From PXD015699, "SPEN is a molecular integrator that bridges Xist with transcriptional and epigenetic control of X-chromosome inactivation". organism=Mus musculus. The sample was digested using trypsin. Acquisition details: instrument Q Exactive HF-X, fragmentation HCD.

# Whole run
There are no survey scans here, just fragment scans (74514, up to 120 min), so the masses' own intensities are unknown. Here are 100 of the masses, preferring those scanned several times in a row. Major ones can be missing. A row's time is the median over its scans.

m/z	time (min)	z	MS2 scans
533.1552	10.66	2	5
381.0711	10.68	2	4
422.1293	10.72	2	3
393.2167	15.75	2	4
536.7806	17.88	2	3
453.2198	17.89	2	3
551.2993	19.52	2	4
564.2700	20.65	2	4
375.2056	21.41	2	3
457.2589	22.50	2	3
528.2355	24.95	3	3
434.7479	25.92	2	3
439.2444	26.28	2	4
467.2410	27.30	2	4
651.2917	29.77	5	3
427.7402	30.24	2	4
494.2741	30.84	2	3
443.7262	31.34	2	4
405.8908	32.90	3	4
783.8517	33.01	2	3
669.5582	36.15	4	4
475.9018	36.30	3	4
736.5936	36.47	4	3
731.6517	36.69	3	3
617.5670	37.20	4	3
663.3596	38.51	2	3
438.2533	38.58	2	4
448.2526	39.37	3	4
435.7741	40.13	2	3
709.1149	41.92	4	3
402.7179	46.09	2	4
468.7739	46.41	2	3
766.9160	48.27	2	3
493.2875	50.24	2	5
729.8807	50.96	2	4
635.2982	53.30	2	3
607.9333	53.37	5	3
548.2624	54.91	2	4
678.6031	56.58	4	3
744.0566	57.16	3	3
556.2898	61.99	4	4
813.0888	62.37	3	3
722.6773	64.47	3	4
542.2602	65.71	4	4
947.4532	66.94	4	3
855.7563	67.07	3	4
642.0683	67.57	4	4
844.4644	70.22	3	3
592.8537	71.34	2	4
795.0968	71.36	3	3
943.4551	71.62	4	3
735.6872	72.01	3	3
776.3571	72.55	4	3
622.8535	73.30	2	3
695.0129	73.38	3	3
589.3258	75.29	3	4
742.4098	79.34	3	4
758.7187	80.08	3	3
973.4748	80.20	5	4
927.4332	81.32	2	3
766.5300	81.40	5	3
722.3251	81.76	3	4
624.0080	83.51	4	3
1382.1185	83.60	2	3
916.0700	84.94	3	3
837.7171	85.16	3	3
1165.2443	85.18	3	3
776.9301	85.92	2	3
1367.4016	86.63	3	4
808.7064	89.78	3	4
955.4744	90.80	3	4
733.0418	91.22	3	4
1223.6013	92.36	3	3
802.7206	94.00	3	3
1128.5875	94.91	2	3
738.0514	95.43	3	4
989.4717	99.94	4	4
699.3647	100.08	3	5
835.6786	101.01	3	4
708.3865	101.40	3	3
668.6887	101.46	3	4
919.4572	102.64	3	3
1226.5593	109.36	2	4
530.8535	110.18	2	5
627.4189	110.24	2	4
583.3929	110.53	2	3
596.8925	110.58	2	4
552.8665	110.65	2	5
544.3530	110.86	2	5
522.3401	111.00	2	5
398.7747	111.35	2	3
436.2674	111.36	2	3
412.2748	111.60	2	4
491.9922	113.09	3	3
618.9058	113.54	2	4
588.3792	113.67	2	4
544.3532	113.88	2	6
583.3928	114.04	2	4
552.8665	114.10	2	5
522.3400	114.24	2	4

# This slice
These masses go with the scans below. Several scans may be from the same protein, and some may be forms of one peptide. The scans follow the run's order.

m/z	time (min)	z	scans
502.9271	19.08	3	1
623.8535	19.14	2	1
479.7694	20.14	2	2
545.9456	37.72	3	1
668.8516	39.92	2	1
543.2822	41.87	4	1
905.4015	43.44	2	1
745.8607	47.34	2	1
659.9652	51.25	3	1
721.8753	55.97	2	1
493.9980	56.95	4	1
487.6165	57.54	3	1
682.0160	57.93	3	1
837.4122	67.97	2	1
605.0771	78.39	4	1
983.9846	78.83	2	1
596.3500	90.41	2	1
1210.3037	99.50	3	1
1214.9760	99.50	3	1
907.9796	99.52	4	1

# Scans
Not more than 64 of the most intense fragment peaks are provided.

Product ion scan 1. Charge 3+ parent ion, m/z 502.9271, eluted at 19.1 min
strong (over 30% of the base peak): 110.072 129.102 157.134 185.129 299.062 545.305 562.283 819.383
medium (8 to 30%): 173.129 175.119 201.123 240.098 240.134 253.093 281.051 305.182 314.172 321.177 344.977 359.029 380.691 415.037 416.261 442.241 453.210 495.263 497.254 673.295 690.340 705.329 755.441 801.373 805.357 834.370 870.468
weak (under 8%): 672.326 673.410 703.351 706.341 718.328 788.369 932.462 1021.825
Leading candidate: QREYQEKEIQR
Confidence in the match: 90%
Could also be: -
Protein: TNFAIP3-interacting protein 1 (Tnip1, Q9WUU8)
What each peak is: y1 175.119, y3 416.261, y4 545.305, y5 673.410, b5 705.329, b6 834.370, prec-NH3+++ 497.254

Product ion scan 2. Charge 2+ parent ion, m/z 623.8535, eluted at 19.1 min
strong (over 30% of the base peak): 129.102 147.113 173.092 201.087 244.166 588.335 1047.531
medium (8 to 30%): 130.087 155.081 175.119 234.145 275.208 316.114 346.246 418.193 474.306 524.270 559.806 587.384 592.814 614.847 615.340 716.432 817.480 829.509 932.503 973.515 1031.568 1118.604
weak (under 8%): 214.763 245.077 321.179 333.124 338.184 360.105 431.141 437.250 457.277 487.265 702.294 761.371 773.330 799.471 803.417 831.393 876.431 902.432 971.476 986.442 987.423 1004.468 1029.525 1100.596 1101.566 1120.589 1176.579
Leading candidate: KSSDIKPGLSSK
Confidence in the match: 99%
Could also be: -
Protein: FMR1-interacting protein NUFIP2 (Nufip2, Q5F2E7)
What each peak is: y1 147.113, y2 234.145, y3 321.179, y6 588.335, y7 716.432, y8 829.509, y10 1031.568, y11 1118.604, y11++ 559.806, b4 418.193, b11 1100.596, y1-H2O 129.102, y1-NH3 130.087, prec-H2O++ 614.847, prec-NH3++ 615.340
Likely also present: AEDDETLQAKK (2+, m/z 624.31): b2 201.087, y2 275.208, b3 316.114, y3 346.246, b4 431.141, y4 474.306, y5 587.384, y7 817.480, y8 932.503, y9 1047.531, y10 1176.579

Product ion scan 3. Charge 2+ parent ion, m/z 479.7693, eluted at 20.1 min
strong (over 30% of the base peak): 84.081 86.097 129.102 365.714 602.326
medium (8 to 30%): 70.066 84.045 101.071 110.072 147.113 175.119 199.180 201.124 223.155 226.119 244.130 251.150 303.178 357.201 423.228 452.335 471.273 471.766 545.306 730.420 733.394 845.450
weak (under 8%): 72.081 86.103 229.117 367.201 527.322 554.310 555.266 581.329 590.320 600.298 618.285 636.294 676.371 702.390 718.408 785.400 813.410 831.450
Leading candidate: LDKGLEQR
Confidence in the match: 99%
Could also be: -
Protein: TNFAIP3-interacting protein 1 (Tnip1, Q9WUU8)
What each peak is: y1 175.119, y2 303.178, y4 545.306, y5 602.326, y6 730.420, y6++ 365.714, y7 845.450, y7++ 423.228, b2 229.117, b5 527.322, y6-NH3++ 357.201, a2 201.124, int DK 244.130, imm(E-H2O) 84.045, imm(K-NH3) 84.081, imm(L/I) 86.097, imm(Q) 101.071

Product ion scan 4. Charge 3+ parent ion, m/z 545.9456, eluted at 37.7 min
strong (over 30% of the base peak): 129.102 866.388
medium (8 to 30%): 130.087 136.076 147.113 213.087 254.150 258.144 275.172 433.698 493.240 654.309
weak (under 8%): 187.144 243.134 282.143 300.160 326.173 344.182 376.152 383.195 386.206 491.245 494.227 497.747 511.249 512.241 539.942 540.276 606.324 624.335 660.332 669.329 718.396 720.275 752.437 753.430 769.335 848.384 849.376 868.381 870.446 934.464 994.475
Leading candidate: QGLETLKPDYSEQK
Confidence in the match: 99%
Could also be: -
Protein: FMR1-interacting protein NUFIP2 (Nufip2, Q5F2E7)
What each peak is: y1 147.113, y2 275.172, y4 491.245, y5 654.309, y6 769.335, y7 866.388, y7++ 433.698, y8 994.475, y8++ 497.747, y11++ 669.329, y1-H2O 129.102, y1-NH3 130.087, y2-NH3 258.144, y3-H2O 386.206, y7-H2O 848.384, y11-H2O++ 660.332, b3-NH3 282.143, b5-H2O 511.249, b6-H2O 624.335, prec-H2O+++ 539.942, int PD 213.087, int LE 243.134, int LET-H2O 326.173, int LET 344.182, int PDY 376.152, imm(Y) 136.076, prec-H2O+++ isotope 540.276

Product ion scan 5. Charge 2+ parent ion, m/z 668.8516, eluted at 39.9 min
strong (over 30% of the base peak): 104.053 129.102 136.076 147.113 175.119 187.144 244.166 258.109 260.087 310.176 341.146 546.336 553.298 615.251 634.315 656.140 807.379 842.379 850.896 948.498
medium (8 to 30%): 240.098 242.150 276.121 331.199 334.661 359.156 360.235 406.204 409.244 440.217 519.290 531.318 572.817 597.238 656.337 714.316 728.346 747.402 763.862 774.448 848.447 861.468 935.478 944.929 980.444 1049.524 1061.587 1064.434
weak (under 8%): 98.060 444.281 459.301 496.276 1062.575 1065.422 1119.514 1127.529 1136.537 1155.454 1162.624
Leading candidate: SSTLSSGSVSLSPK
Confidence in the match: 99%
Could also be: -
Protein: T-box transcription factor TBX3 (Tbx3, P70324)
What each peak is: y1 147.113, y2 244.166, y3 331.199, y4 444.281, y5 531.318, y8 774.448, y9 861.468, y10 948.498, y11 1061.587, y12 1162.624, b3 276.121, y1-H2O 129.102, y12-H2O++ 572.817, b3-H2O 258.109

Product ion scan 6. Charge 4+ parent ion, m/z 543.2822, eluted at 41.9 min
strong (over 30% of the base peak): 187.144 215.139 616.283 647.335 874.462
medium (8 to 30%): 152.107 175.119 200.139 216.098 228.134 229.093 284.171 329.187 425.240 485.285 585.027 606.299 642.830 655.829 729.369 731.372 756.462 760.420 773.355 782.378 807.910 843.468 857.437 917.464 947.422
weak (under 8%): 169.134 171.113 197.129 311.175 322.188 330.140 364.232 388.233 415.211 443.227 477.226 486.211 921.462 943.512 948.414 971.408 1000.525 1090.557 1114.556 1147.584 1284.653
Leading candidate: LTNNISDKHGFTILNSMHK
Confidence in the match: 99%
Could also be: -
Protein: a variant or close relative of T-box transcription factor TBX3 (Tbx3, P70324)
What each peak is: y2 284.171, y3 415.211, y5 616.283, y6 729.369, y8 943.512, y9 1090.557, y10 1147.584, y11 1284.653, y11++ 642.830, y14++ 807.910, y16++ 921.462, b2 215.139, b3 329.187, b4 443.227, b2-H2O 197.129, b3-H2O 311.175, b12-H2O++ 655.829, a2 187.144, int NI-CO 200.139, int TN 216.098, int NI 228.134, int NN 229.093, int TNN 330.140

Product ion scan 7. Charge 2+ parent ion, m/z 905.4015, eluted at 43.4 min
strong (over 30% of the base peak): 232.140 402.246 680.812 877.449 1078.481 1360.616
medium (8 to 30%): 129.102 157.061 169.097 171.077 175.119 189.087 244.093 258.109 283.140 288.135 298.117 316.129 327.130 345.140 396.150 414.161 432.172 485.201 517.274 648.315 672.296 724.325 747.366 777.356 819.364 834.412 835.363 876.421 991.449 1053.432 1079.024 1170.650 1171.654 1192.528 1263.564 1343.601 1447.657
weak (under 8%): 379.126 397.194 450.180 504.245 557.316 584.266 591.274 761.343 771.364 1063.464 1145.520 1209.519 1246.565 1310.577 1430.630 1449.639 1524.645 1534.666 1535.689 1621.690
Leading candidate: TSSSSPANSDVEMDGIGR
Confidence in the match: 99%
Could also be: -
Protein: Zinc finger, C3H1-type containing (Zfc3h1, B2RT41)
What each peak is: y1 175.119, y2 232.140, y4 402.246, y5 517.274, y6 648.315, y7 777.356, y8 876.421, y9 991.449, y10 1078.481, y11 1192.528, y12 1263.564, y13 1360.616, y13++ 680.812, y14 1447.657, y14++ 724.325, y15 1534.666, b2 189.087, b5 450.180, y13-NH3 1343.601, y13-NH3++ 672.296, y14-NH3 1430.630, b2-H2O 171.077, b3-H2O 258.109, b4-H2O 345.140, b5-H2O 432.172, int PA 169.097, int PAN 283.140, int PANSD 485.201, int PANSDV 584.266

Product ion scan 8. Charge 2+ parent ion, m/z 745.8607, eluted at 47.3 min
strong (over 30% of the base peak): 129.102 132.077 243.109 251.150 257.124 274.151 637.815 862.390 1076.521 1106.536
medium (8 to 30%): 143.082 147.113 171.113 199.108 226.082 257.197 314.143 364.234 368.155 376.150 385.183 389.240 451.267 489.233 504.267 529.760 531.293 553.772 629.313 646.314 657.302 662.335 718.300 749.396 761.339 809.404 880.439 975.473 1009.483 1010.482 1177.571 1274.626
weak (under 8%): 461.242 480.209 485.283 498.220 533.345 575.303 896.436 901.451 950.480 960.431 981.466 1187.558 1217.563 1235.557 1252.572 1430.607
Leading candidate: AANQPEAFSADELK
Confidence in the match: 99%
Could also be: -
Protein: Mdm2-binding protein (Mtbp, Q8BJS8)
What each peak is: y1 147.113, y3 389.240, y4 504.267, y5 575.303, y6 662.335, y7 809.404, y8 880.439, y9 1009.483, y10 1106.536, y10++ 553.772, b2 143.082, b3 257.124, b4 385.183, y1-H2O 129.102, y11-NH3 1217.563, b4-NH3 368.155, y9 isotope 1010.482

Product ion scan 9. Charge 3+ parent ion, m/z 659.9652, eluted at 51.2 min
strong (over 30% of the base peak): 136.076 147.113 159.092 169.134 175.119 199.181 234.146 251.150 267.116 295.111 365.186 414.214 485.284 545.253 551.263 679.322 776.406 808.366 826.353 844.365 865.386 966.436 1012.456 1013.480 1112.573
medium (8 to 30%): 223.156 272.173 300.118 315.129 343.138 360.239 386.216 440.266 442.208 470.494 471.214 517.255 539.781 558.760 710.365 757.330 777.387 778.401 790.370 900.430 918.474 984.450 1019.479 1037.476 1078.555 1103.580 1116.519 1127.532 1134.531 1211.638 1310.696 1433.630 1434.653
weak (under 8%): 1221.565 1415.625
Leading candidate: MYIHPDSPATGEQWMSK
Confidence in the match: 99%
Could also be: -
Protein: T-box transcription factor TBX3 (Tbx3, P70324)
What each peak is: y1 147.113, y2 234.146, y3 365.186, y4 551.263, y5 679.322, y6 808.366, y7 865.386, y8 966.436, y9 1037.476, y10 1134.531, y11 1221.565, y13 1433.630, b2 295.111, b4 545.253, b6 757.330, b7 844.365, b8++ 471.214, b9 1012.456, y10-H2O 1116.519, y10-H2O++ 558.760, y13-H2O 1415.625, b7-H2O 826.353, a2 267.116, int IH-CO 223.156, int IH 251.150, int PDS 300.118, int GEQ 315.129, int YIH 414.214, imm(Y) 136.076, imm(W) 159.092

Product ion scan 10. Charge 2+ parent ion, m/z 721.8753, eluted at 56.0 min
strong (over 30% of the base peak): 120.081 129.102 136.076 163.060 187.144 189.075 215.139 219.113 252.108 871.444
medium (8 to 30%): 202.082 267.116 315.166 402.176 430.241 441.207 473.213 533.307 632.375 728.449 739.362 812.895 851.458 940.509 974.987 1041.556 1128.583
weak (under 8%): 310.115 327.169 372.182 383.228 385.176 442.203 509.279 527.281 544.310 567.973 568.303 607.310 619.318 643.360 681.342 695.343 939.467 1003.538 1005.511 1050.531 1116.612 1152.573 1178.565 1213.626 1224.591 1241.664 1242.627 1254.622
Leading candidate: NSLSGIPMNVPASR
Confidence in the match: 90%
Could also be: -
Protein: Ubinuclein-2 (Ubn2, Q80WC1)
What each peak is: y4 430.241, y8 871.444, y10 1041.556, y11 1128.583, y12 1241.664, b2 202.082, b3 315.166, b4-NH3 385.176, b5-H2O 441.207

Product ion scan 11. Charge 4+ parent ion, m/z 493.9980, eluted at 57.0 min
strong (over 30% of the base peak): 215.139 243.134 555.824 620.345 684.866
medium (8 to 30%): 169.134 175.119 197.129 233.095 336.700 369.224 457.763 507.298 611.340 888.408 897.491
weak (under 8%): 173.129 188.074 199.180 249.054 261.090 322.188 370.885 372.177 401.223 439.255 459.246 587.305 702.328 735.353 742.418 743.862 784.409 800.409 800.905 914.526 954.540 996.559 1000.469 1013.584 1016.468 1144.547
Leading candidate: MELLEVNKQWDQHFR
Confidence in the match: 90%
Could also be: -
Protein: TNFAIP3-interacting protein 1 (Tnip1, Q9WUU8)
What each peak is: y1 175.119, y2 322.188, y3 459.246, y4 587.305, y5 702.328, y6 888.408, y7 1016.468, y11++ 743.862, y12++ 800.409, b2 261.090, y11-NH3++ 735.353, a2 233.095, y12++ isotope 800.905
Likely also present: LEEPVLEFRPPR (3+, m/z 494.61): b2 243.134, y3 369.224, b3 372.177, y7 914.526, y8 1013.584

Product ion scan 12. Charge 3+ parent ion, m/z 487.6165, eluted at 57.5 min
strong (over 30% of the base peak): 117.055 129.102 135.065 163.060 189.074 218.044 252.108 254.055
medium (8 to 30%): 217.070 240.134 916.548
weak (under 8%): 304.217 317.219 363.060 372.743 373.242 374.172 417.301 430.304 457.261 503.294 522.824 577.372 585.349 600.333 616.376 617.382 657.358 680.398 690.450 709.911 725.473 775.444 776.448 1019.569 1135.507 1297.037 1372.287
Leading candidate: STVEKPELFLGLK
Confidence in the match: 90%
Could also be: -
Protein: Zinc finger, C3H1-type containing (Zfc3h1, B2RT41)
What each peak is: y3 317.219, y4 430.304, y5 577.372, y6 690.450, y8 916.548, y9++ 522.824, y1-H2O 129.102

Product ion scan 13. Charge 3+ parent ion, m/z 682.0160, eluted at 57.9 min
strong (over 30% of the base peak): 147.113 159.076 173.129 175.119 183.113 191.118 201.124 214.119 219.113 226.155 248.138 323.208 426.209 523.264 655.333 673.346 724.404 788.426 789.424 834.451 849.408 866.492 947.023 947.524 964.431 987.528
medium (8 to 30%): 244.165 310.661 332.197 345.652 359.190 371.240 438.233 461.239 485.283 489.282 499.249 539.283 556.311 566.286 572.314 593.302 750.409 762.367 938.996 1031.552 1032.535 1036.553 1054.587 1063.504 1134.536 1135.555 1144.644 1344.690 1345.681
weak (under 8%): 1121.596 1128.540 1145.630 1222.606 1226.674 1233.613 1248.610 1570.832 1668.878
Leading candidate: AAALAASPASVAVDSGSELNSR
Confidence in the match: 99%
Could also be: -
Protein: T-box transcription factor TBX3 (Tbx3, P70324)
What each peak is: y1 175.119, y4 489.282, y7 762.367, y8 849.408, y9 964.431, y10 1063.504, y11 1134.536, y12 1233.613, b3 214.119, b7 556.311, b9 724.404

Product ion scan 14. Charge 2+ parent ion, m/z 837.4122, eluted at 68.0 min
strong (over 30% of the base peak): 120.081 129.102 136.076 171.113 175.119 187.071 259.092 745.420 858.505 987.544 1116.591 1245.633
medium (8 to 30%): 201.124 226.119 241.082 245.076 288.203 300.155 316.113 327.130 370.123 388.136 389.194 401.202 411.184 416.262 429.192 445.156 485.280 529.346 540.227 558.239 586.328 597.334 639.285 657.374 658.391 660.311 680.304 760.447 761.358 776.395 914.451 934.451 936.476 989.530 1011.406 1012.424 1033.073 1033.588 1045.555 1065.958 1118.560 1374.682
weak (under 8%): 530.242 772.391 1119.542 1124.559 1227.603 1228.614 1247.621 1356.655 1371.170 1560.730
Leading candidate: LGEEEEELSELQLR
Confidence in the match: 99%
Could also be: -
Protein: Zinc finger, C3H1-type containing (Zfc3h1, B2RT41)
What each peak is: y1 175.119, y2 288.203, y3 416.262, y4 529.346, y5 658.391, y6 745.420, y7 858.505, y8 987.544, y9 1116.591, y10 1245.633, y11 1374.682, y13 1560.730, b2 171.113, b3 300.155, b5 558.239, y10-NH3 1228.614, y11-H2O 1356.655, b4-H2O 411.184, b5-H2O 540.227, a5 530.242, int GE 187.071, int LS 201.124, int EE-H2O 241.082, int EE 259.092, int GEE 316.113, int EEE-H2O 370.123, int EEE 388.136, int GEEE 445.156

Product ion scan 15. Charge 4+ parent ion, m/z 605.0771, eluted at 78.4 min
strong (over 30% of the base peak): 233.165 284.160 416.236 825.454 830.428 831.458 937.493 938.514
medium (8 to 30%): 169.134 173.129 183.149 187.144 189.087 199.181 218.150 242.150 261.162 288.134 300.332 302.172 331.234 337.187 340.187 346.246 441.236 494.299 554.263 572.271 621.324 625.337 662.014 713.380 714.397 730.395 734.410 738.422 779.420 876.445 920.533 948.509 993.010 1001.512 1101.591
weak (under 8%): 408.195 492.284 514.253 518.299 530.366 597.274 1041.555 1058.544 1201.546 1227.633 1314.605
Leading candidate: TSILQTLCEQLRQENEALKAK at M+1
Confidence in the match: 90%
Could also be: -
Protein: TNFAIP3-interacting protein 1 (Tnip1, Q9WUU8)
What each peak is: y2 218.150, y3 346.246, y5 530.366, y12++ 714.397, y14++ 830.428, y16++ 937.493, y16+++ 625.337, y17++ 1001.512, b2 189.087, b3 302.172, y17-NH3++ 993.010, b3-H2O 284.160

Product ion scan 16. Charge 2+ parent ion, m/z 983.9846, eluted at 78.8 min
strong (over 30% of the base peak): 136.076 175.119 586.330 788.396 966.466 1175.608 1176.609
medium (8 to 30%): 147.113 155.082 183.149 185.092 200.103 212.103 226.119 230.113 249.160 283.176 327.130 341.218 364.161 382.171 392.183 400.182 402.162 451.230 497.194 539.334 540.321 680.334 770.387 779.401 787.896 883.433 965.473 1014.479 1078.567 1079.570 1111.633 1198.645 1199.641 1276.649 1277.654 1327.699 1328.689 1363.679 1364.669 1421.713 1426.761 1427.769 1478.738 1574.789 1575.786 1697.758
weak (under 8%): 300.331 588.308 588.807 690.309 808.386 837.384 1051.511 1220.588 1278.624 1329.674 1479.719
Leading candidate: IYDPGGSTPLGEVSAAFER at M+1
Confidence in the match: 99%
Could also be: -
Protein: TNFAIP3-interacting protein 1 (Tnip1, Q9WUU8)
What each peak is: y1 175.119, y3 451.230, y6 680.334, y7 779.401, y9 965.473, y10 1078.567, y11 1175.608, y11++ 588.308, y12 1276.649, y13 1363.679, y16 1574.789, y16++ 787.896, b3 392.183, b7 690.309, a2 249.160, int PGG 212.103, int SAA 230.113, int DPGG 327.130, int PGGST 400.182, imm(Y) 136.076, y11++ isotope 588.807, y16++ isotope 788.396, y10 isotope 1079.570, y11 isotope 1176.609, y12 isotope 1277.654, y16 isotope 1575.786

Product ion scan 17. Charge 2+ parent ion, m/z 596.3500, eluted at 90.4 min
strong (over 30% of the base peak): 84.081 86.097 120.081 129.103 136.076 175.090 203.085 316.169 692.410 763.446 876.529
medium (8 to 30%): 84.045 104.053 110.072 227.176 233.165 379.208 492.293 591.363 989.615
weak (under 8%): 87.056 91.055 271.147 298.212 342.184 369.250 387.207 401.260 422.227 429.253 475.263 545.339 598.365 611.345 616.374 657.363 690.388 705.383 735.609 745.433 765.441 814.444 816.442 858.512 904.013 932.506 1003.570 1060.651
Leading candidate: MALLATVLGRF
Confidence in the match: 99%
Could also be: -
Protein: Multifunctional protein CAD (Cad, B2RQC6)
What each peak is: y3 379.208, y4 492.293, y5 591.363, y6 692.410, y7 763.446, y8 876.529, y9 989.615, y10 1060.651, b2 203.085, b3 316.169, b4 429.253, y4-NH3 475.263, y7-H2O 745.433, y8-H2O 858.512, a2 175.090, a4 401.260, int LL 227.176, int ALL 298.212, int ALLA 369.250, imm(L/I) 86.097, imm(M) 104.053, imm(F) 120.081

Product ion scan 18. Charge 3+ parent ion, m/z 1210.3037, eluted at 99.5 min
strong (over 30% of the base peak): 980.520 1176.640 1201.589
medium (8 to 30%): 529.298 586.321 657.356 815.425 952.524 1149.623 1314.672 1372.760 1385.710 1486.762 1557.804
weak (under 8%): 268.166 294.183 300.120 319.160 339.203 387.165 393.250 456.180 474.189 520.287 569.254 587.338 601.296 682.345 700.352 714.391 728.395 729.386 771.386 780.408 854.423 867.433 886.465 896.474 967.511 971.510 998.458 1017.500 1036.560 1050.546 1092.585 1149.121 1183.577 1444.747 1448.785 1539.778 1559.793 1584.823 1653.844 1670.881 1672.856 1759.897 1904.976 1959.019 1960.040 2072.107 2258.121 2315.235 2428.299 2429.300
Leading candidate: LRYSPYSIPVPVPDSSSLLATALPSMASAAGPLDGK
Confidence in the match: 99%
Could also be: -
Protein: T-box transcription factor TBX3 (Tbx3, P70324)
What each peak is: y3 319.160, y5 529.298, y6 586.321, y7 657.356, y8 728.395, y9 815.425, y10 886.465, y11 1017.500, y13 1201.589, y13++ 601.296, y14 1314.672, y15 1385.710, y16 1486.762, y17 1557.804, y18 1670.881, b4 520.287, b6 780.408, b7 867.433, b8 980.520, b10 1176.640, b12 1372.760, b14 1584.823, b18 1959.019, b19 2072.107, b19++ 1036.560, b22 2315.235, b23 2428.299, y13-H2O 1183.577, y17-H2O 1539.778, b15-H2O 1653.844, b18-NH3++ 971.510, b22-H2O++ 1149.121, a8 952.524, int GPL 268.166, int PVP 294.183, int PDS 300.120, int AGPL 339.203, int PVPV 393.250, b22-H2O++ isotope 1149.623, b23 isotope 2429.300

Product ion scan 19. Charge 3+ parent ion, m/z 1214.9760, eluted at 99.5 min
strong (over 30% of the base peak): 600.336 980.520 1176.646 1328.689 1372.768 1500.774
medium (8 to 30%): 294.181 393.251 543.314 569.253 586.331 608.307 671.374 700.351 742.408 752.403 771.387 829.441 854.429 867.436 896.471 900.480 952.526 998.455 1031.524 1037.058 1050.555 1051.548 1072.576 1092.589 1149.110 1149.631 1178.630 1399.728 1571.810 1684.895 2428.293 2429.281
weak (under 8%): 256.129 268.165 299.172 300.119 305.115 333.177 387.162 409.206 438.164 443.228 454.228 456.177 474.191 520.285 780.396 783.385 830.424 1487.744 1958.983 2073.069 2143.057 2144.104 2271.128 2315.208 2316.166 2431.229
Leading candidate: no confident match

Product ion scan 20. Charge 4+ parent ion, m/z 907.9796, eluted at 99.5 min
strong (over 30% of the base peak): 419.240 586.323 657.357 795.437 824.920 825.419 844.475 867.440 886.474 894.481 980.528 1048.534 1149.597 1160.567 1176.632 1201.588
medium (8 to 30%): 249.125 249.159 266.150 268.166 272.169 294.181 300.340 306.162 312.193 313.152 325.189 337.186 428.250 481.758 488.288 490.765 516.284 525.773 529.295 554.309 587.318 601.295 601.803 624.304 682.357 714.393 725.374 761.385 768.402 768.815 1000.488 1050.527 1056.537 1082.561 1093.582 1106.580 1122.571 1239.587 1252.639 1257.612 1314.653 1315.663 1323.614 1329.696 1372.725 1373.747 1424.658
Same neutral mass as scan 18, in a different charge state and at about the same time. Shared peaks include scan 18's b10, y5, y6, y7, y10, y13, y13++ and y14.
Leading candidate: LRYSPYSIPVPVPDSSSLLATALPSMASAAGPLDGK
Confidence in the match: 90%
Could also be: -
Protein: T-box transcription factor TBX3 (Tbx3, P70324)
What each peak is: y5 529.295, y6 586.323, y7 657.357, y10 886.474, y13 1201.588, y13++ 601.295, y14 1314.653, b7 867.440, b8 980.528, b8++ 490.765, b10 1176.632, y11-NH3 1000.488, y29-H2O++ 1372.725, b8-H2O++ 481.758, b22-NH3++ 1149.597, int GPL 268.166, int PVP 294.181, y14 isotope 1315.663

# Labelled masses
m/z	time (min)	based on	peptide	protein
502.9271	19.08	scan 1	QREYQEKEIQR	Tnip1
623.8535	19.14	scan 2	KSSDIKPGLSSK	Nufip2
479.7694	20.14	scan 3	LDKGLEQR	Tnip1
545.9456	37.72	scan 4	QGLETLKPDYSEQK	Nufip2
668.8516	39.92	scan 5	SSTLSSGSVSLSPK	Tbx3
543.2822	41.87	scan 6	LTNNISDKHGFTILNSMHK	a variant or close relative of Tbx3
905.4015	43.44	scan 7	TSSSSPANSDVEMDGIGR	Zfc3h1
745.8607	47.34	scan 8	AANQPEAFSADELK	Mtbp
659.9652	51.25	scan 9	MYIHPDSPATGEQWMSK	Tbx3
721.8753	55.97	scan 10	NSLSGIPMNVPASR	Ubn2
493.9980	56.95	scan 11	MELLEVNKQWDQHFR	Tnip1
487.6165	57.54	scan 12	STVEKPELFLGLK	Zfc3h1
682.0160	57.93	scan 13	AAALAASPASVAVDSGSELNSR	Tbx3
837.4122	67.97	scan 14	LGEEEEELSELQLR	Zfc3h1
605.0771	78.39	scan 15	TSILQTLCEQLRQENEALKAK at M+1	Tnip1
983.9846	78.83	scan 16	IYDPGGSTPLGEVSAAFER at M+1	Tnip1
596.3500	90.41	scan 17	MALLATVLGRF	Cad
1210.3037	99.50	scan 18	LRYSPYSIPVPVPDSSSLLATALPSMASAAGPLDGK	Tbx3
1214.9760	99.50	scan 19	unknown	-
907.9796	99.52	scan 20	LRYSPYSIPVPVPDSSSLLATALPSMASAAGPLDGK	Tbx3

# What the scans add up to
- Scans 1, 3, 11, 15 and 16: 5 peptides of TNFAIP3-interacting protein 1 (Tnip1, Q9WUU8). These scans cover residues 9-27, 218-246, 324-338 and 421-431 of its 647 residues.
- Scans 2 and 4: 2 peptides of FMR1-interacting protein NUFIP2 (Nufip2, Q5F2E7). These scans cover residues 256-269 and 302-313 of its 692 residues.
- Scans 5, 6, 9, 13, 18 and 20: 5 peptides of T-box transcription factor TBX3 (Tbx3, P70324) or of its close relatives.
- Scans 7, 12 and 14: 3 peptides of Zinc finger, C3H1-type containing (Zfc3h1, B2RT41). These scans cover residues 366-379, 804-821 and 1078-1090 of its 1992 residues.